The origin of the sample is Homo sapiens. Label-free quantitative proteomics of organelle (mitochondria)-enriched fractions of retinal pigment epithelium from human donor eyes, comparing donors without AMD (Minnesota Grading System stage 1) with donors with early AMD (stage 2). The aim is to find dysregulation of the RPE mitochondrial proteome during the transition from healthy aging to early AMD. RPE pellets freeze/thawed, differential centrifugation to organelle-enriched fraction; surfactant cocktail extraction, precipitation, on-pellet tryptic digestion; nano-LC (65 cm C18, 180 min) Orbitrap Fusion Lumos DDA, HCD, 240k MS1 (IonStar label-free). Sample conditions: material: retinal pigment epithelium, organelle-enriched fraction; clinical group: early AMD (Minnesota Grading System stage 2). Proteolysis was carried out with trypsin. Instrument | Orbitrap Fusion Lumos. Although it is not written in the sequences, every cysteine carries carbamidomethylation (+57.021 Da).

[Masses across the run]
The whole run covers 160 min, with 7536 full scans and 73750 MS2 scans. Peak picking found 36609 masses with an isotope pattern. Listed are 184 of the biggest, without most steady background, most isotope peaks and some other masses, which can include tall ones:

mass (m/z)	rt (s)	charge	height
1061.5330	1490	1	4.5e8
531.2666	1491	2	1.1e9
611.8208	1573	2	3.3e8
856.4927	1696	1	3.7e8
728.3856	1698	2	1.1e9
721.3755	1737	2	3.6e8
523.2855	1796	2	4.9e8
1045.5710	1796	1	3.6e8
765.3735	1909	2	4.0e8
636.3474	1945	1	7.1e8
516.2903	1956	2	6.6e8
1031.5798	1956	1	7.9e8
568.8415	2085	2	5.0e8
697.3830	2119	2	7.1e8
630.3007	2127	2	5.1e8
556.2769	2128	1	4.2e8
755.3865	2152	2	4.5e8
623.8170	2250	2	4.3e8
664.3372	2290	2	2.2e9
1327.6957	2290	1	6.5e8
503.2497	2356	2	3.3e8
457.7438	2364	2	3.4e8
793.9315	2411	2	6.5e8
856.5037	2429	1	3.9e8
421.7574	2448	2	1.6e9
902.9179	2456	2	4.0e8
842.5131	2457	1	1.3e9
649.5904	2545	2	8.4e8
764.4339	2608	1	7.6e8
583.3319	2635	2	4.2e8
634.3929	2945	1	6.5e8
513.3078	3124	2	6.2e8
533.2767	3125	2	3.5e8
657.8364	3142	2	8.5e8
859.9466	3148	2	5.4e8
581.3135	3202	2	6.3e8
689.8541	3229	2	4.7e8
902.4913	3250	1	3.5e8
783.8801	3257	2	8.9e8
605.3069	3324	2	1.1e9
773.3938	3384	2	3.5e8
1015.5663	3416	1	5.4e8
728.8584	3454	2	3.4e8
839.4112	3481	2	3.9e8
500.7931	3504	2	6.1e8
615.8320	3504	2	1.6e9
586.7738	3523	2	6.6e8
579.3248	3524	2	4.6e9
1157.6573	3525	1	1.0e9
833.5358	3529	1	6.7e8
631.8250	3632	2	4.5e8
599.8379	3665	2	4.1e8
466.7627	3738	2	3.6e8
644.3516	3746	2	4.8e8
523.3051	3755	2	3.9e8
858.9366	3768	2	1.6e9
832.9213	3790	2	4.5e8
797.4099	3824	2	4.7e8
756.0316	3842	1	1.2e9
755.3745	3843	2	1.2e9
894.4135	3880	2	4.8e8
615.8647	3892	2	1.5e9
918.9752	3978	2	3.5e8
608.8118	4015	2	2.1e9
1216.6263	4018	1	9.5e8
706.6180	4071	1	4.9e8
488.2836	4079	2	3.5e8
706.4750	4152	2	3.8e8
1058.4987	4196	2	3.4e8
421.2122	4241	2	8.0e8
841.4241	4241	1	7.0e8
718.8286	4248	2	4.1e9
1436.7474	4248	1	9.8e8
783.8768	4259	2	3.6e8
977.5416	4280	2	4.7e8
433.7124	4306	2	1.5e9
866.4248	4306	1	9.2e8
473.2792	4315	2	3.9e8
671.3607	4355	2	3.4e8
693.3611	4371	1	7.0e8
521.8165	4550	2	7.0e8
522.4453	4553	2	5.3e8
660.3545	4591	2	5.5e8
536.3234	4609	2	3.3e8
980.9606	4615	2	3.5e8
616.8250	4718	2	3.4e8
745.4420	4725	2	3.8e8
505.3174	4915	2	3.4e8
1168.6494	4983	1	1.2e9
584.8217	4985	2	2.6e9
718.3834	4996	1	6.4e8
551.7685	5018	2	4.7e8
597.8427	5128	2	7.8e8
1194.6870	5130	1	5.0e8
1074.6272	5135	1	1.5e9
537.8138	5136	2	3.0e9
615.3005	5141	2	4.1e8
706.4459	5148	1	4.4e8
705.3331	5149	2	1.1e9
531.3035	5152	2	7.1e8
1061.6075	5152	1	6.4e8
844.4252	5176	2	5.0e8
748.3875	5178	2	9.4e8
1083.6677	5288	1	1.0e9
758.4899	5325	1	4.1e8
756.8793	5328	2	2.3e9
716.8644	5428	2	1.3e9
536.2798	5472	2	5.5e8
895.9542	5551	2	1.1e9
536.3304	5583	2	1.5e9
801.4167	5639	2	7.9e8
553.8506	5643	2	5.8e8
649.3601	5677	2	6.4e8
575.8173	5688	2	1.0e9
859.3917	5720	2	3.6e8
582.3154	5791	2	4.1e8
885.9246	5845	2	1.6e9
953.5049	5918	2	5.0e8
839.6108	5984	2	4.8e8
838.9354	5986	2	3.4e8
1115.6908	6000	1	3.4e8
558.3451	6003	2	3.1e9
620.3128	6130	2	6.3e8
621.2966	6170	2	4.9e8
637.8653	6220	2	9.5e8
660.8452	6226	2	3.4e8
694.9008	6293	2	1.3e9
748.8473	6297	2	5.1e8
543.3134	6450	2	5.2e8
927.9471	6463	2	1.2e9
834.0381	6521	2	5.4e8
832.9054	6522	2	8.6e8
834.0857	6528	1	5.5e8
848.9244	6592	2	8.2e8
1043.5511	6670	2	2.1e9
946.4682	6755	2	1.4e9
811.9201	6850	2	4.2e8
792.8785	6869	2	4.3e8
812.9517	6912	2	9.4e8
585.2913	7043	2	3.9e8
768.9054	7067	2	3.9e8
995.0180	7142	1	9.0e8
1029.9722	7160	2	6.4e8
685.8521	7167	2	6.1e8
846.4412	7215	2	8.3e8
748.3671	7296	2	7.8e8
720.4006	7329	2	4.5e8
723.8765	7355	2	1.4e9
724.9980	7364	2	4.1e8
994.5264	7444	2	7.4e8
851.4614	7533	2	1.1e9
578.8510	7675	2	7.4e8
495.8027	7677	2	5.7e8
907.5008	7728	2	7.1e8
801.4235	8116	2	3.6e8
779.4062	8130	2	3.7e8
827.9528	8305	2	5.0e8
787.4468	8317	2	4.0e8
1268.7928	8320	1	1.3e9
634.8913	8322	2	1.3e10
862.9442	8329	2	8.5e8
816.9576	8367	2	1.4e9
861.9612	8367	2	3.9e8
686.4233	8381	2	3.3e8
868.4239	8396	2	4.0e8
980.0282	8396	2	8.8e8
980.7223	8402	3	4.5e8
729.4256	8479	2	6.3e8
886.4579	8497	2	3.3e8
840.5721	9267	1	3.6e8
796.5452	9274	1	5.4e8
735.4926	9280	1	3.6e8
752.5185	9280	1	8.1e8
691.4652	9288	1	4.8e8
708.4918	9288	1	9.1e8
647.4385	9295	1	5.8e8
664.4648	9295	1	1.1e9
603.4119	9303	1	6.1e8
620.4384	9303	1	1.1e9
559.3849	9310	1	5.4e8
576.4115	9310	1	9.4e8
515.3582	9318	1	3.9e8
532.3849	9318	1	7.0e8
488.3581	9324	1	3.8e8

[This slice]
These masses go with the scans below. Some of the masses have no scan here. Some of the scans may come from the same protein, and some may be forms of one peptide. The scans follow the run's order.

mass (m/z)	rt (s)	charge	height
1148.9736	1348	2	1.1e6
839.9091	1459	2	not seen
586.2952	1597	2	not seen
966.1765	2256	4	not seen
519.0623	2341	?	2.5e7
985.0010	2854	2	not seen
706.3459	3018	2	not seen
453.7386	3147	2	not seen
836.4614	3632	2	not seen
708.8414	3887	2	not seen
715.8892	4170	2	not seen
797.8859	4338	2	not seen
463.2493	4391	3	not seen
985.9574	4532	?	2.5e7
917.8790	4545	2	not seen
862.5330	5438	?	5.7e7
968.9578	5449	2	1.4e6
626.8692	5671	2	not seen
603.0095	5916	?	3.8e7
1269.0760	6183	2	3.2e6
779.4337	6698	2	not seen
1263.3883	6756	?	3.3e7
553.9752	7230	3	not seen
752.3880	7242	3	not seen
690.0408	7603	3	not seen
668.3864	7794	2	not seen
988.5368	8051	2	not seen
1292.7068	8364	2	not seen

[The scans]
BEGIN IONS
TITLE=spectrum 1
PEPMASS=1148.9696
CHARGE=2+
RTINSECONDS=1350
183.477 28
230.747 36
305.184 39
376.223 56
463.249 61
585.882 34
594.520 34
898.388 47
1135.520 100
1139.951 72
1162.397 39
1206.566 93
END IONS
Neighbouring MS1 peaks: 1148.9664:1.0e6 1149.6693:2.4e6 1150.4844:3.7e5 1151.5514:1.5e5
Peak labels: 305.184 -> y3; 376.223 -> y4; 463.249 -> y5; 898.388 -> y17++; 1135.520 -> y12; 1139.951 -> p-H2O++; 1162.397 -> b10; 1206.566 -> y13
ID: EDAGEYECHASNSQGQASASAK
Confidence in the match: 90%
Runners-up: none found
Protein: Insulin-like growth factor-binding protein 7 (IGFBP7, Q16270)

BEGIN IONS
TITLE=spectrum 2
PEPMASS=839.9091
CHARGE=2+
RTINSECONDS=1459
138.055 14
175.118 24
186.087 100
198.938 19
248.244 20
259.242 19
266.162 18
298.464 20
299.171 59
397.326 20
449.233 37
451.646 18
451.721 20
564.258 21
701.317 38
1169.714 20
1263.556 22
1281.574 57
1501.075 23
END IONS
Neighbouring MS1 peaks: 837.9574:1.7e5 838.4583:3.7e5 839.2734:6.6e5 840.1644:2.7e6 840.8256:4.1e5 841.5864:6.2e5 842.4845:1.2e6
Peak labels: 186.087 -> b2; 299.171 -> b3; 449.233 -> y4; 564.258 -> y5; 701.317 -> y6; 1263.556 -> y11-H2O; 1281.574 -> y11
ID: ANIVDQSHLHDSSQK
Confidence in the match: 90%
Runners-up: none found
Protein: Phosphoinositide 3-kinase regulatory subunit 4 (PIK3R4, Q99570)

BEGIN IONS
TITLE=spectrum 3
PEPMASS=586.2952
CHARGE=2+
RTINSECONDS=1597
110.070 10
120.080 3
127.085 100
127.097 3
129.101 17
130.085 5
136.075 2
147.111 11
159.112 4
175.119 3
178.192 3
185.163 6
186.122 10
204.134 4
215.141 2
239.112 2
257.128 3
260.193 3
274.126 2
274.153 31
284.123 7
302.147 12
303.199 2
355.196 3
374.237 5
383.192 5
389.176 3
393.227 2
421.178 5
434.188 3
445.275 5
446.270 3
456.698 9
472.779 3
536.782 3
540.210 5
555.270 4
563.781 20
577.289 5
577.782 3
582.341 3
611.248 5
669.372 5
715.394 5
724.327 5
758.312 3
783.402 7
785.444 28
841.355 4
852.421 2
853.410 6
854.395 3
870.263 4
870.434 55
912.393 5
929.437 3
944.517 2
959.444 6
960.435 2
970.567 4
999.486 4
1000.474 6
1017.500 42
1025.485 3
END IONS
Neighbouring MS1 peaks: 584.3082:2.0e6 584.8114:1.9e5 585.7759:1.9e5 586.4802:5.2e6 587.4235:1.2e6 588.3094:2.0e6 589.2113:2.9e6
Peak labels: no ion series assigned
ID: no reliable match

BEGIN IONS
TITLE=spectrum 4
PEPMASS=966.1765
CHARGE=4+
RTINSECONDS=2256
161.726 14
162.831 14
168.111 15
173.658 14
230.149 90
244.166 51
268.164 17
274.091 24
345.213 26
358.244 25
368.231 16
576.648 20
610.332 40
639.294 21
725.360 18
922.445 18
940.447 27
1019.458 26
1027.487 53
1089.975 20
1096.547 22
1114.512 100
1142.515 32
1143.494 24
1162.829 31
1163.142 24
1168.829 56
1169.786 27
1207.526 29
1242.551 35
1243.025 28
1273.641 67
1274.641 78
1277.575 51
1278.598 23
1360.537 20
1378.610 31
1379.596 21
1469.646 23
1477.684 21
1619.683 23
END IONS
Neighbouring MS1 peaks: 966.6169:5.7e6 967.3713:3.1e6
Peak labels: 230.149 -> b2; 244.166 -> y2; 268.164 -> internal PGI; 345.213 -> y3; 358.244 -> b3; 610.332 -> y5; 639.294 -> y11++; 725.360 -> y6; 922.445 -> y8-H2O; 940.447 -> y8; 1019.458 -> b19++; 1027.487 -> y9; 1114.512 -> y10; 1142.515 -> b21++; 1168.829 -> y32+++; 1242.551 -> b23++; 1277.575 -> y11; 1360.537 -> y24++; 1378.610 -> y12
ID: TKKPGISDVTDYSDRGDSDMDEATYSSSQDHQTPK
Confidence in the match: 90%
Runners-up: none found
Protein: Tyrosine-protein phosphatase non-receptor type 13 (PTPN13, Q12923)

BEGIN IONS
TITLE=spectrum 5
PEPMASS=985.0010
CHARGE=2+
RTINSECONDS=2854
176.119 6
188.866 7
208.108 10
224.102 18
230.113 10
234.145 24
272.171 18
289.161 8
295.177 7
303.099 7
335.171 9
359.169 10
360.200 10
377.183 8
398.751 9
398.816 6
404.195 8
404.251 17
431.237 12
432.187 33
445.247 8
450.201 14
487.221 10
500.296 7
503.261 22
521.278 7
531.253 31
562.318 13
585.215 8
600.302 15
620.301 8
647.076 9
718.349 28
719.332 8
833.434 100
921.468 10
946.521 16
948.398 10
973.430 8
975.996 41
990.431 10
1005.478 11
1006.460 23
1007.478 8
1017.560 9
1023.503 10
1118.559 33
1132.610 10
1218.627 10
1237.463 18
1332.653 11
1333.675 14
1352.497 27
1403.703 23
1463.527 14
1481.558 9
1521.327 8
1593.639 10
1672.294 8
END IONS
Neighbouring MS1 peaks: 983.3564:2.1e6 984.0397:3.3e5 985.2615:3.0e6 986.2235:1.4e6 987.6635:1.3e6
Peak labels: 208.108 -> b2-H2O; 234.145 -> y2; 404.251 -> y4; 450.201 -> b5-NH3; 562.318 -> y6; 620.301 -> b7-NH3; 833.434 -> y9; 946.521 -> y10; 975.996 -> p-H2O++; 1005.478 -> b11-H2O; 1006.460 -> b11-NH3; 1017.560 -> y11; 1023.503 -> b11; 1118.559 -> b12-H2O; 1218.627 -> y13; 1332.653 -> y14; 1403.703 -> y15
ID: QPGPSVANSNALPSSSAGISK
Confidence in the match: 90%
Runners-up: none found
Protein: 1-phosphatidylinositol 4,5-bisphosphate phosphodiesterase epsilon-1 (PLCE1, Q9P212)
Probably co-isolated: QTFLQDCEDDGETAAGGR (2+), giving 230.113 -> b2; 289.161 -> y3; 360.200 -> y4; 377.183 -> b3; 431.237 -> y5; 718.349 -> y8; 948.398 -> y10; 1352.497 -> y13; 1593.639 -> y15

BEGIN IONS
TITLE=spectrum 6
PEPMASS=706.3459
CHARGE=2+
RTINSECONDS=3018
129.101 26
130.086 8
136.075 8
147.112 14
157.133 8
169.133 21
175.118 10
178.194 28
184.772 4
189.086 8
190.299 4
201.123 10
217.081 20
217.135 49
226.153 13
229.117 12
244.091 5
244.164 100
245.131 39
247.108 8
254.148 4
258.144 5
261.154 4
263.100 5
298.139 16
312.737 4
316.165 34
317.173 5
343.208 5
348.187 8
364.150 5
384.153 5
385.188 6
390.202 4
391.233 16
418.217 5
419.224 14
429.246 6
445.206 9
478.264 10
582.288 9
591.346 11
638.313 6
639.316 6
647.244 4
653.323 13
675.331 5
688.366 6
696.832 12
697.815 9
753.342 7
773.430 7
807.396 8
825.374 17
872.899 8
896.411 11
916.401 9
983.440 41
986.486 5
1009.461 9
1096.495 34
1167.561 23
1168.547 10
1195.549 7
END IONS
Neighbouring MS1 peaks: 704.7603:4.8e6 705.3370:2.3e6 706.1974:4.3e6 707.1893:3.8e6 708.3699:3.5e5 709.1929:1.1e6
Peak labels: 129.101 -> y1-H2O; 130.086 -> y1-NH3; 136.075 -> imm(Y); 147.112 -> y1; 217.135 -> a2; 244.091 -> internal AGD; 245.131 -> b2; 261.154 -> y2; 316.165 -> b3; 348.187 -> y3; 419.224 -> y4; 429.246 -> b4; 582.288 -> y5; 653.323 -> y6; 825.374 -> y8; 896.411 -> y9; 983.440 -> y10; 1167.561 -> y12
ID: IMAISAGDAYASNK
Confidence in the match: 99%
Runners-up: none found
Protein: Plakophilin-2 (PKP2, Q99959)

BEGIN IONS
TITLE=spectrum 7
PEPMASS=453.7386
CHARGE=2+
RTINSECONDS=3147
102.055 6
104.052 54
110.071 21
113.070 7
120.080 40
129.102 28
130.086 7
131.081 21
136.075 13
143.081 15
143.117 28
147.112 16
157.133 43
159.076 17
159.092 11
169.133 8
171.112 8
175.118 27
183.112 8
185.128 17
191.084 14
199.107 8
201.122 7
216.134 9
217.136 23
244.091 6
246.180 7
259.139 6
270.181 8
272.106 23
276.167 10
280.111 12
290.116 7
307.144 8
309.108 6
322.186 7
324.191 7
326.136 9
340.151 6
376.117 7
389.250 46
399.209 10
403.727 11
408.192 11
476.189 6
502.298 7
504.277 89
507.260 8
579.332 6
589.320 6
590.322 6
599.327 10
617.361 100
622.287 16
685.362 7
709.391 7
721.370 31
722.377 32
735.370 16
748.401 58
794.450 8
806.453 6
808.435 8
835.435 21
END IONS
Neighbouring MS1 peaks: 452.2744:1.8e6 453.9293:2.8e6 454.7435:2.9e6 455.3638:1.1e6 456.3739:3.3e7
Peak labels: 104.052 -> imm(M); 131.081 -> a2; 159.076 -> b2; 175.118 -> y1; 259.139 -> y2-NH3; 272.106 -> b3-H2O; 276.167 -> y2; 290.116 -> b3; 389.250 -> y3; 504.277 -> y4; 617.361 -> y5; 748.401 -> y6; 835.435 -> y7
ID: ASMLDITR
Confidence in the match: 99%
Runners-up: none found
Protein: Tyrosine-protein phosphatase non-receptor type 13 (PTPN13, Q12923)

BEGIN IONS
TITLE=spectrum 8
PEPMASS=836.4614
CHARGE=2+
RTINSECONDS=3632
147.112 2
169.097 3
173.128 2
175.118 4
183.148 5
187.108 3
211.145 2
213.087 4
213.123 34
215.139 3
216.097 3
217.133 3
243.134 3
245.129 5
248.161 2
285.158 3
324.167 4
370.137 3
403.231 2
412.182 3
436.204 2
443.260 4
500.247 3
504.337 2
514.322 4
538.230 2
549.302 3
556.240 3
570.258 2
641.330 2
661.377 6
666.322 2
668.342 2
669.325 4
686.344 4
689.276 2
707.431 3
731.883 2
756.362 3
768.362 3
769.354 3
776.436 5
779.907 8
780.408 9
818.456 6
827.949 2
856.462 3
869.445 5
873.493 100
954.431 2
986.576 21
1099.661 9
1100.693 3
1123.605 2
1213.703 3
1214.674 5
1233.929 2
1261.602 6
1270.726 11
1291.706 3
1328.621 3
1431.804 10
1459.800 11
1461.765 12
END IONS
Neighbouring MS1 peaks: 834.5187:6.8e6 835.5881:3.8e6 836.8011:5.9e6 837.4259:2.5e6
Peak labels: 169.097 -> b2-H2O; 183.148 -> internal IP-CO; 187.108 -> b2; 211.145 -> internal IP; 213.123 -> y2; 216.097 -> internal SQ; 285.158 -> internal GNL; 549.302 -> y6; 556.240 -> b6-NH3; 669.325 -> b7-NH3; 686.344 -> b7; 776.436 -> y8; 827.949 -> p-NH3++; 856.462 -> y9-NH3; 873.493 -> y9; 986.576 -> y10; 1099.661 -> y11; 1213.703 -> y12; 1270.726 -> y13; 1291.706 -> b13; 1431.804 -> a15; 1459.800 -> b15
ID: VSSQGNLIPARPAPAPP
Confidence in the match: 99%
Runners-up: none found
Protein: Disintegrin and metalloproteinase domain-containing protein 9 (ADAM9, Q13443)

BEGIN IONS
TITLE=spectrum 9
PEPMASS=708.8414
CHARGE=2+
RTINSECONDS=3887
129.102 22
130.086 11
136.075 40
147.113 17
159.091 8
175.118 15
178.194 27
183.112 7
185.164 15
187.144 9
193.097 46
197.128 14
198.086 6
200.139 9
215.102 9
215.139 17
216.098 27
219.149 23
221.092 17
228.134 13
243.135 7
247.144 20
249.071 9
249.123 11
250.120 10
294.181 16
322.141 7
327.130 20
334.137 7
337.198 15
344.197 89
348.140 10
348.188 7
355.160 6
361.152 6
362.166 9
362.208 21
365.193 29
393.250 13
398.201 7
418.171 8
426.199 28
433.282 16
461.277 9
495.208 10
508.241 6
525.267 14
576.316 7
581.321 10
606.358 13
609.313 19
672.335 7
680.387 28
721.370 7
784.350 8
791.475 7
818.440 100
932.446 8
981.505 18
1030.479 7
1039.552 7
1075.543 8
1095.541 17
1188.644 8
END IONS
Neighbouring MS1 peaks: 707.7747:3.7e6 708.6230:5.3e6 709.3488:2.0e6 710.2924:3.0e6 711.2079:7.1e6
Peak labels: 129.102 -> y1-H2O; 130.086 -> y1-NH3; 136.075 -> imm(Y); 147.113 -> y1; 193.097 -> a2; 221.092 -> b2; 294.181 -> y2; 322.141 -> b3; 327.130 -> internal PDN; 393.250 -> y3; 418.171 -> b4-H2O; 426.199 -> internal PDNV; 525.267 -> internal PDNVV; 606.358 -> y5; 672.335 -> internal PDNVVF; 818.440 -> y7; 981.505 -> y8; 1095.541 -> y9
ID: GYTNYPDNVVFK
Confidence in the match: 99%
Runners-up: none found
Protein: Pyruvate carboxylase, mitochondrial (PC, P11498)

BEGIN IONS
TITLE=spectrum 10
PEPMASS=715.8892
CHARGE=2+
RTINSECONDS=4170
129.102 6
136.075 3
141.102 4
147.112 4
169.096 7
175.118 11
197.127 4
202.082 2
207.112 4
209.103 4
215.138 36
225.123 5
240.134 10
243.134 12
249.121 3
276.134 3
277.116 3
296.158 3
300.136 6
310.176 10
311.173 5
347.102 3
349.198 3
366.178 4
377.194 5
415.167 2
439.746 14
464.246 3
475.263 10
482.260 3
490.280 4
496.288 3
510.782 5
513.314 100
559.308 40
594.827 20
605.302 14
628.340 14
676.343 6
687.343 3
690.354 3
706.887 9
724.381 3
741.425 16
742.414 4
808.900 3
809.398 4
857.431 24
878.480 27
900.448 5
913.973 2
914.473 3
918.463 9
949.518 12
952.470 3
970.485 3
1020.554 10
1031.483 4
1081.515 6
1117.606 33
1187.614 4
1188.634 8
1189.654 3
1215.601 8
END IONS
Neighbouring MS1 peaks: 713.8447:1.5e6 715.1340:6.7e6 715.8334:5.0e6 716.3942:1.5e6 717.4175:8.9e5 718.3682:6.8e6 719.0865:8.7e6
Peak labels: 141.102 -> internal AP-CO; 169.096 -> internal AP; 175.118 -> y1; 209.103 -> internal AH; 215.138 -> a2; 225.123 -> b2-H2O; 240.134 -> internal APA; 243.134 -> b2; 296.158 -> b3-H2O; 311.173 -> internal APAA; 366.178 -> internal HLD; 377.194 -> internal PAAH; 439.746 -> y7++; 464.246 -> b5-H2O; 475.263 -> y8++; 482.260 -> b5; 490.280 -> internal PAAHL; 496.288 -> y4-NH3; 510.782 -> y9++; 513.314 -> y4; 559.308 -> y10++; 594.827 -> y11++; 605.302 -> internal PAAHLD; 628.340 -> y5; 690.354 -> b7; 706.887 -> p-H2O++; 741.425 -> y6; 878.480 -> y7; 900.448 -> b9-H2O; 918.463 -> b9; 949.518 -> y8; 1020.554 -> y9; 1117.606 -> y10; 1188.634 -> y11
ID: EIAPAAHLDPQLR
Confidence in the match: 99%
Runners-up: none found
Protein: Pyruvate carboxylase, mitochondrial (PC, P11498)

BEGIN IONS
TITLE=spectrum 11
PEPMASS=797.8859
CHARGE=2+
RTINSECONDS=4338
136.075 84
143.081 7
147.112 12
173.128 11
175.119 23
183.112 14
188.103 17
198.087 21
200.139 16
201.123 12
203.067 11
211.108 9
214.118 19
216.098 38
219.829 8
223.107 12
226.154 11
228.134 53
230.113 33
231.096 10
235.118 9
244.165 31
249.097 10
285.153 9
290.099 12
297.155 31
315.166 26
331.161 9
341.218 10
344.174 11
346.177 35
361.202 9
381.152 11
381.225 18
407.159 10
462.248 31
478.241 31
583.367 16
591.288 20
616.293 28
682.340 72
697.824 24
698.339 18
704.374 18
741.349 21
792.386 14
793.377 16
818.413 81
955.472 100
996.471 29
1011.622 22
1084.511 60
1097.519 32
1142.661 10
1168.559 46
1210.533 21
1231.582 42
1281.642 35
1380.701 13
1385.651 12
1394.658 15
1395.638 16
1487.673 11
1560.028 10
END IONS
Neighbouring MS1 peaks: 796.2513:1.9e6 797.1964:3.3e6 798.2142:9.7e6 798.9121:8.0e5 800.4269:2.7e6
Peak labels: 136.075 -> imm(Y); 173.128 -> a2; 175.119 -> y1; 183.112 -> b2-H2O; 200.139 -> internal NL-CO; 201.123 -> b2; 228.134 -> internal NL; 231.096 -> internal ET; 344.174 -> y2-NH3; 346.177 -> b3-H2O; 361.202 -> y2; 381.152 -> internal EHN; 462.248 -> y3; 478.241 -> y7++; 591.288 -> y4; 616.293 -> y9++; 697.824 -> y10++; 704.374 -> y5; 741.349 -> y11++; 818.413 -> y6; 955.472 -> y7; 1084.511 -> y8; 1231.582 -> y9; 1394.658 -> y10
ID: LSYFEHNLETWR
Confidence in the match: 99%
Runners-up: none found
Protein: Guanine nucleotide-binding protein-like 1 (GNL1, P36915)

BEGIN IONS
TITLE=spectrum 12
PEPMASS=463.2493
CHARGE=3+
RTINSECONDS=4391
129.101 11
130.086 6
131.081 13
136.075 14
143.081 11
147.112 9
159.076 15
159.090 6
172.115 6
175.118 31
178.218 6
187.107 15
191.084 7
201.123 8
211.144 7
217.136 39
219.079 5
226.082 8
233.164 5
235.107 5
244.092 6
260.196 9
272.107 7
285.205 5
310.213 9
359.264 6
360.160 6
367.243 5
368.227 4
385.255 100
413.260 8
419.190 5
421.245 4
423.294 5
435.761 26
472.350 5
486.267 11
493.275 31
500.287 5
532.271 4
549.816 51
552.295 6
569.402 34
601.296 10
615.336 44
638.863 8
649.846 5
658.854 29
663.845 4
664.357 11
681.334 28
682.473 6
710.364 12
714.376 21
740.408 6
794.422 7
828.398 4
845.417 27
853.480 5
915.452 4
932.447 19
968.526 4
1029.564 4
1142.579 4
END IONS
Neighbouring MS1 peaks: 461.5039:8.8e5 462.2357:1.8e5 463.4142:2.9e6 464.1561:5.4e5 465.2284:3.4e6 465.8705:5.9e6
Peak labels: 131.081 -> a2; 159.076 -> b2; 175.118 -> y1; 191.084 -> internal SM-CO; 211.144 -> internal PL; 219.079 -> internal SM; 272.107 -> b3-H2O; 360.160 -> internal MLD; 367.243 -> y3-H2O; 368.227 -> y3-NH3; 385.255 -> y3; 435.761 -> y7++; 486.267 -> internal DITR; 493.275 -> y8++; 500.287 -> y4; 549.816 -> y9++; 615.336 -> y10++; 649.846 -> y11-H2O++; 658.854 -> y11++; 740.408 -> y6-NH3; 853.480 -> y7-NH3
ID: ASMLDITRDPLR
Confidence in the match: 99%
Runners-up: none found
Protein: Tyrosine-protein phosphatase non-receptor type 13 (PTPN13, Q12923)

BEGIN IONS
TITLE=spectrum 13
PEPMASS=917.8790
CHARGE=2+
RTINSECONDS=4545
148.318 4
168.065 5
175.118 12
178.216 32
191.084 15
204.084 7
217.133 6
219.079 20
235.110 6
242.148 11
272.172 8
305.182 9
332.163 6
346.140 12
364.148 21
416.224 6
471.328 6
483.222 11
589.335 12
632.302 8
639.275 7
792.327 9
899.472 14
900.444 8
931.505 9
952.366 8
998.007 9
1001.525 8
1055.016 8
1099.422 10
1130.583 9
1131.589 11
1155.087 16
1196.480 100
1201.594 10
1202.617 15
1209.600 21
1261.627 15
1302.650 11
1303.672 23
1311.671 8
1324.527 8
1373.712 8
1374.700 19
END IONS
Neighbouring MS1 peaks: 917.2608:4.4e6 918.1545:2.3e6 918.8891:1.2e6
Peak labels: 175.118 -> y1; 272.172 -> y2; 346.140 -> b3-H2O; 364.148 -> b3; 416.224 -> y4; 632.302 -> y6; 639.275 -> b5; 792.327 -> y7; 952.366 -> y8; 1099.422 -> y9; 1196.480 -> y10; 1324.527 -> y11
ID: FTDFQPFCCSESGPR
Confidence in the match: 99%
Runners-up: none found
Protein: Serine/threonine-protein phosphatase 6 regulatory subunit 2 (PPP6R2, O75170)

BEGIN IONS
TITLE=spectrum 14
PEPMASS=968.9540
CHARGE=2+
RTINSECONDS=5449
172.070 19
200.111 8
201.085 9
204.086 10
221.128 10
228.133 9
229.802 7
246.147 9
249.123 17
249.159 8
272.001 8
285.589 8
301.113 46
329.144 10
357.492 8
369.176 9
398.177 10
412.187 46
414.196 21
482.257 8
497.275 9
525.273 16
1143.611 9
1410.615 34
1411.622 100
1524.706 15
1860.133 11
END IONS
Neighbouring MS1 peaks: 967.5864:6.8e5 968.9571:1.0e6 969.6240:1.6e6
Peak labels: 221.128 -> a2; 249.123 -> b2; 412.187 -> b3; 497.275 -> a4; 525.273 -> b4; 1411.622 -> y12; 1524.706 -> y13
ID: FTYLTMTGEEVELCSR isolated at M+1
Confidence in the match: 45%
Runners-up: none found
Protein: Probable E3 ubiquitin-protein ligase HECTD4 (HECTD4, Q9Y4D8), if the peptide is right

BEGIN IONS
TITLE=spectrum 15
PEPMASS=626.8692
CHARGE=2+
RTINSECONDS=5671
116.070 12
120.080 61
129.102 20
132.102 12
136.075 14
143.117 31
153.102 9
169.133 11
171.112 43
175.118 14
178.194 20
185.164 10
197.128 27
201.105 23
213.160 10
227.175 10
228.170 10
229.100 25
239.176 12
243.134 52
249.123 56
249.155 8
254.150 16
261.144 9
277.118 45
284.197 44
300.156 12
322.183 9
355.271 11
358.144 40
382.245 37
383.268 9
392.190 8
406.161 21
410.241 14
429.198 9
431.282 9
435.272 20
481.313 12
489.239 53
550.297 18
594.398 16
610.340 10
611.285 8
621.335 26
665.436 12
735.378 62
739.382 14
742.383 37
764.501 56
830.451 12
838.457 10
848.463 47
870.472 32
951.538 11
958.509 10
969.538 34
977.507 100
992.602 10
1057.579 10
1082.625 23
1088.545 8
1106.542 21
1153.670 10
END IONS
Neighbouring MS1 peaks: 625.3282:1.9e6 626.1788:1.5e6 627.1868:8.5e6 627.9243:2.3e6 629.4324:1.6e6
Peak labels: 132.102 -> y1; 143.117 -> a2; 153.102 -> b2-H2O; 171.112 -> b2; 243.134 -> y2-H2O; 254.150 -> internal PGV; 261.144 -> y2; 284.197 -> b3; 355.271 -> a4; 358.144 -> internal PME; 382.245 -> internal VKPG; 383.268 -> b4; 392.190 -> y3; 431.282 -> b9++; 489.239 -> y4; 611.285 -> internal PGVPME; 665.436 -> b7; 742.383 -> y7; 764.501 -> b8; 870.472 -> y8; 951.538 -> y9-H2O; 969.538 -> y9; 992.602 -> b10; 1082.625 -> y10; 1153.670 -> y11
ID: VAIVKPGVPMEI
Confidence in the match: 99%
Runners-up: none found
Protein: Hypoxia up-regulated protein 1 (HYOU1, Q9Y4L1)

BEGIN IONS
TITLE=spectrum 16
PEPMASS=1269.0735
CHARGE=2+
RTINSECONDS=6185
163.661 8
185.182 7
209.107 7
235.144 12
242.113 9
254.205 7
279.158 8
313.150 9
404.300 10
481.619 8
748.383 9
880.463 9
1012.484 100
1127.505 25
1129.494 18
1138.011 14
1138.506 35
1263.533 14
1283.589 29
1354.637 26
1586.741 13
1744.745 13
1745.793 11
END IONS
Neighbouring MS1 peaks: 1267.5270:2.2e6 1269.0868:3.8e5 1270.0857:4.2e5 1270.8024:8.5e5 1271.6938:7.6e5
Peak labels: 235.144 -> a2; 242.113 -> internal PGS; 313.150 -> internal PGSA; 1012.484 -> y9; 1127.505 -> y10; 1129.494 -> y23-NH3++; 1138.011 -> y23++; 1138.506 -> y23++ M+1; 1283.589 -> y12; 1354.637 -> y13; 1586.741 -> y15
ID: YVPGSASMGTTMAGVDPFTGNSAYR
Confidence in the match: 90%
Runners-up: none found
Protein: Phospholipase A-2-activating protein (PLAA, Q9Y263)

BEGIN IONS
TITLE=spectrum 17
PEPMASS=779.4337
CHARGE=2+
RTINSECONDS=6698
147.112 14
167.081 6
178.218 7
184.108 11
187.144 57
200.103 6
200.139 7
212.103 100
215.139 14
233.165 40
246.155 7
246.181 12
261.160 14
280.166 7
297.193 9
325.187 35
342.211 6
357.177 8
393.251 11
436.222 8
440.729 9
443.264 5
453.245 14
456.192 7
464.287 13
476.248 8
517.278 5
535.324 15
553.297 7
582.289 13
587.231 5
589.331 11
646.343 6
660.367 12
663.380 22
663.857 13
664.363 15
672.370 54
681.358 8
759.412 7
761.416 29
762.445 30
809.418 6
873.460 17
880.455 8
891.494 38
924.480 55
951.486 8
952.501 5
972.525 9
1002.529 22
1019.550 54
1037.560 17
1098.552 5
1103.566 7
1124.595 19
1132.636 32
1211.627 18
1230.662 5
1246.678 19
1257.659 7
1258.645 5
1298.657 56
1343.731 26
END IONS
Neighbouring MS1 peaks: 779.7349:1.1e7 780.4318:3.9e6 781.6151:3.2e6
Peak labels: 147.112 -> y1; 184.108 -> internal PN-CO; 187.144 -> a2; 200.103 -> internal QA; 212.103 -> internal PN; 215.139 -> b2; 246.181 -> y2; 325.187 -> internal LPN; 357.177 -> internal QEV; 393.251 -> y3; 453.245 -> internal PNIQ; 464.287 -> y4; 535.324 -> y5; 582.289 -> internal PNIQE; 663.380 -> y6; 663.857 -> y12-NH3++; 664.363 -> y12-NH3++ M+1; 672.370 -> y12++; 681.358 -> internal PNIQEV; 762.445 -> y7; 891.494 -> y8; 1002.529 -> y9-NH3; 1019.550 -> y9; 1132.636 -> y10; 1246.678 -> y11; 1343.731 -> y12
ID: TLPNIQEVQAAFVK
Confidence in the match: 99%
Runners-up: none found
Protein: Myotubularin-related protein 10 (MTMR10, Q9NXD2)
Probably co-isolated: FLSSSLYTALTEAR (2+), giving 246.155 -> y2; 261.160 -> b2; 476.248 -> y4; 589.331 -> y5; 660.367 -> y6; 761.416 -> y7; 924.480 -> y8; 1037.560 -> y9; 1124.595 -> y10; 1211.627 -> y11; 1298.657 -> y12

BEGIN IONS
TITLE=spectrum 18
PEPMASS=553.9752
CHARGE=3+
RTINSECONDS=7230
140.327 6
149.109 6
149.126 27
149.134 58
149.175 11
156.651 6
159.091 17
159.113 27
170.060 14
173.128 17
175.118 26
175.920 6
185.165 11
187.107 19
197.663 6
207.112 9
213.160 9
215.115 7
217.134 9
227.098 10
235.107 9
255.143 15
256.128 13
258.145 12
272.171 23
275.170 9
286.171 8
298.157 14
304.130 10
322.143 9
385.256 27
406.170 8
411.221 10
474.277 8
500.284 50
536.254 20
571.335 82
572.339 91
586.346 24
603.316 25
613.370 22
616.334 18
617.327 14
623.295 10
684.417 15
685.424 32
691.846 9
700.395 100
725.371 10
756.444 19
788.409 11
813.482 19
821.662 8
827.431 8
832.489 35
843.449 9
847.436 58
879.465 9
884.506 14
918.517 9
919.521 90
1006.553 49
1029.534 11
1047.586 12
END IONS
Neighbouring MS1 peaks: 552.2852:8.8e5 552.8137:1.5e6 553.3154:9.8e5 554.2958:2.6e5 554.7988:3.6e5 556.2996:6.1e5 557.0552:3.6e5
Peak labels: 175.118 -> y1; 255.143 -> y2-NH3; 272.171 -> y2; 385.256 -> y3; 474.277 -> b4; 500.284 -> y4; 603.316 -> b5; 613.370 -> y5; 700.395 -> y6; 813.482 -> y7; 847.436 -> b7; 1029.534 -> b9-H2O
ID: KMTIEPFISLDLPR
Confidence in the match: 99%
Runners-up: none found
Protein: Tyrosine-protein phosphatase non-receptor type 13 (PTPN13, Q12923)

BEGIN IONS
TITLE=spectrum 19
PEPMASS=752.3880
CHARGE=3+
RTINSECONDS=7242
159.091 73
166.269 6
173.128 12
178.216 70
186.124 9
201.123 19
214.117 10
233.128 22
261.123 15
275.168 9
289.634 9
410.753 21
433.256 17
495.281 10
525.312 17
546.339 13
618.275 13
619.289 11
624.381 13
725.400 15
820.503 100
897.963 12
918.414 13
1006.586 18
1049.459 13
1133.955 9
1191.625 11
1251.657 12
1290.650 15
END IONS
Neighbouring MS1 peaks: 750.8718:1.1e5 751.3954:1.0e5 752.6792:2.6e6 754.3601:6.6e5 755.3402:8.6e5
Peak labels: 159.091 -> imm(W); 173.128 -> a2; 201.123 -> b2; 233.128 -> internal PY-CO; 261.123 -> internal PY; 275.168 -> y2; 410.753 -> y7++; 433.256 -> internal PVVH; 495.281 -> y8-NH3++; 525.312 -> y4; 546.339 -> internal PVVHI; 618.275 -> internal PYLED; 624.381 -> y5; 820.503 -> y7; 897.963 -> y16++; 1006.586 -> y8; 1251.657 -> y11
ID: LSPYLEDVSGGMWPVVHIQK
Confidence in the match: 90%
Runners-up: none found
Protein: Probable E3 ubiquitin-protein ligase HECTD4 (HECTD4, Q9Y4D8)

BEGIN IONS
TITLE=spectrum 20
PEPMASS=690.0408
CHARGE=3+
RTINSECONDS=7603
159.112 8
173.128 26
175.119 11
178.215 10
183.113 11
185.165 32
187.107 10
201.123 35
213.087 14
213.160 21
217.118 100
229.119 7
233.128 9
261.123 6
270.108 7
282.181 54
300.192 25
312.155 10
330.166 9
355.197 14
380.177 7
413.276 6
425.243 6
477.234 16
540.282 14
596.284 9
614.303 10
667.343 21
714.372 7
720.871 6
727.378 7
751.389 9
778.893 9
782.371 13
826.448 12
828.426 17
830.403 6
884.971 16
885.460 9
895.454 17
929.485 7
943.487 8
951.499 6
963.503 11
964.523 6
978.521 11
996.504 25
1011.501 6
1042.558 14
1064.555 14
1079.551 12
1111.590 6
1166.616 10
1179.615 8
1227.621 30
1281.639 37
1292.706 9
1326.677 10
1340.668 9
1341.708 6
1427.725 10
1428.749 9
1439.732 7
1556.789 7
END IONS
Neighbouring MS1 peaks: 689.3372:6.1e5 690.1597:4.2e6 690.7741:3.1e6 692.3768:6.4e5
Peak labels: 159.112 -> internal SV-CO; 173.128 -> a2; 183.113 -> b2-H2O; 185.165 -> internal VI-CO; 187.107 -> internal SV; 201.123 -> b2; 213.160 -> internal VI; 217.118 -> y2; 229.119 -> internal VE; 233.128 -> internal PY-CO; 261.123 -> internal PY; 282.181 -> b3-H2O; 300.192 -> b3; 312.155 -> internal VET-H2O; 330.166 -> internal VET; 380.177 -> y3; 413.276 -> b4; 477.234 -> y4; 596.284 -> y5-H2O; 614.303 -> y5; 714.372 -> y12++; 727.378 -> y6; 778.893 -> y13++; 826.448 -> y7; 828.426 -> y14++; 884.971 -> y15++; 963.503 -> y8; 1064.555 -> y9; 1227.621 -> y10; 1326.677 -> y11; 1427.725 -> y12; 1556.789 -> y13
ID: ISVIVETVYTHVLHPYPT
Confidence in the match: 99%
Runners-up: none found
Protein: Dolichyl-diphosphooligosaccharide--protein glycosyltransferase subunit 1 (RPN1, P04843)

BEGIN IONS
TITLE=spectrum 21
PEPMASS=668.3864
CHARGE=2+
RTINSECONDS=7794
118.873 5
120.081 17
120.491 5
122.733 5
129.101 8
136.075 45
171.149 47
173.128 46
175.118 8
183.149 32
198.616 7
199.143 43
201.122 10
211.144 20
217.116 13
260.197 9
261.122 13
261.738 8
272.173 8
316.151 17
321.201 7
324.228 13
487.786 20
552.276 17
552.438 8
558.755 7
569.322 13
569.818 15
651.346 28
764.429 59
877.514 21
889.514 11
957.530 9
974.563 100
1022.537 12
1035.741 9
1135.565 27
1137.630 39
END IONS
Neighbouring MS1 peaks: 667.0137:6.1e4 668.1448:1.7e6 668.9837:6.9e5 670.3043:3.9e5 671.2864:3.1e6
Peak labels: 120.081 -> imm(F); 136.075 -> imm(Y); 171.149 -> a2; 175.118 -> y1; 183.149 -> internal PI-CO; 199.143 -> b2; 211.144 -> internal PI; 261.122 -> internal YP; 324.228 -> internal PIL; 487.786 -> y8++; 552.276 -> y4; 569.322 -> y9++; 651.346 -> y5; 764.429 -> y6; 877.514 -> y7; 957.530 -> y8-NH3; 974.563 -> y8; 1137.630 -> y9
ID: VVYPILVEFTR
Confidence in the match: 99%
Runners-up: none found
Protein: Hypoxia up-regulated protein 1 (HYOU1, Q9Y4L1)

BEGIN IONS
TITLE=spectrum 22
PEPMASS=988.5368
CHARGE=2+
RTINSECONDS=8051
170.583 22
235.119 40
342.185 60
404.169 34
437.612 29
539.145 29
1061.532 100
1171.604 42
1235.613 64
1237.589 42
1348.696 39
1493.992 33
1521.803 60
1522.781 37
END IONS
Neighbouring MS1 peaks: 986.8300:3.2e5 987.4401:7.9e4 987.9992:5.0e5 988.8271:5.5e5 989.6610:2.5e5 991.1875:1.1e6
Peak labels: 342.185 -> b3; 1061.532 -> y9; 1521.803 -> y13
ID: IPMLPHLLPDITLTCNK
Confidence in the match: 60%
Runners-up: none found
Protein: Tyrosine-protein phosphatase non-receptor type 13 (PTPN13, Q12923), if the peptide is right

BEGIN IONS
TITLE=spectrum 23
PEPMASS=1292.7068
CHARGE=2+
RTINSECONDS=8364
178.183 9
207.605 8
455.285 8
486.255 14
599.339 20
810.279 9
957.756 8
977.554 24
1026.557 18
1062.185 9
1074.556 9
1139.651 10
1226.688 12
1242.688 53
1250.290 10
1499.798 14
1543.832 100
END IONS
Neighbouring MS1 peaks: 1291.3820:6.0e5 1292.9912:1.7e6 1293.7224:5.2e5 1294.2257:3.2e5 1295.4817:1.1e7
Peak labels: 486.255 -> b5; 599.339 -> b6; 977.554 -> y10; 1242.688 -> y13; 1543.832 -> y16
ID: ADSVLIIETVPGFPPAPPAPGAAQIR
Confidence in the match: 60%
Runners-up: none found
Protein: Taperin (TPRN, Q4KMQ1), if the peptide is right

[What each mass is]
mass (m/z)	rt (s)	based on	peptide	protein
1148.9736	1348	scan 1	EDAGEYECHASNSQGQASASAK	IGFBP7
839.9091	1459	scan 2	ANIVDQSHLHDSSQK	PIK3R4
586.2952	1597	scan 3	no label	-
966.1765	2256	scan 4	TKKPGISDVTDYSDRGDSDMDEATYSSSQDHQTPK	PTPN13
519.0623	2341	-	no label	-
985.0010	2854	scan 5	QPGPSVANSNALPSSSAGISK	PLCE1
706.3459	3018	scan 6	IMAISAGDAYASNK	PKP2
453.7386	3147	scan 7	ASMLDITR	PTPN13
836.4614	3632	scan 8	VSSQGNLIPARPAPAPP	ADAM9
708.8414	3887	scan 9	GYTNYPDNVVFK	PC
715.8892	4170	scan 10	EIAPAAHLDPQLR	PC
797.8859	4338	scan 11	LSYFEHNLETWR	GNL1
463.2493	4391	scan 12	ASMLDITRDPLR	PTPN13
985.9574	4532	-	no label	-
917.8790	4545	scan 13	FTDFQPFCCSESGPR	PPP6R2
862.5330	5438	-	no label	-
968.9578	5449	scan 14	FTYLTMTGEEVELCSR isolated at M+1 (only a guess)	HECTD4, if the peptide is right
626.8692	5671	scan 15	VAIVKPGVPMEI	HYOU1
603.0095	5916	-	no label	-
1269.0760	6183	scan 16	YVPGSASMGTTMAGVDPFTGNSAYR	PLAA
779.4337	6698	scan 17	TLPNIQEVQAAFVK	MTMR10
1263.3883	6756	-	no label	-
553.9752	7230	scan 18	KMTIEPFISLDLPR	PTPN13
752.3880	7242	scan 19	LSPYLEDVSGGMWPVVHIQK	HECTD4
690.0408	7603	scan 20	ISVIVETVYTHVLHPYPT	RPN1
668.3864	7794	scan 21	VVYPILVEFTR	HYOU1
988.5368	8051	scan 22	IPMLPHLLPDITLTCNK (uncertain)	PTPN13, if the peptide is right
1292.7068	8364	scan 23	ADSVLIIETVPGFPPAPPAPGAAQIR (uncertain)	TPRN, if the peptide is right

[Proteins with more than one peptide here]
- Scans 4, 7, 12 and 18: 4 peptides of Tyrosine-protein phosphatase non-receptor type 13 (PTPN13, Q12923). These scans cover residues 511-522, 545-558 and 1304-1338 of its 2485 residues. Scan 22 may belong here too.
- Scans 9 and 10: 2 peptides of Pyruvate carboxylase, mitochondrial (PC, P11498). These scans cover residues 276-288 and 650-661 of its 1178 residues.
- Scans 15 and 21: 2 peptides of Hypoxia up-regulated protein 1 (HYOU1, Q9Y4L1). These scans cover residues 47-58 and 441-451 of its 999 residues.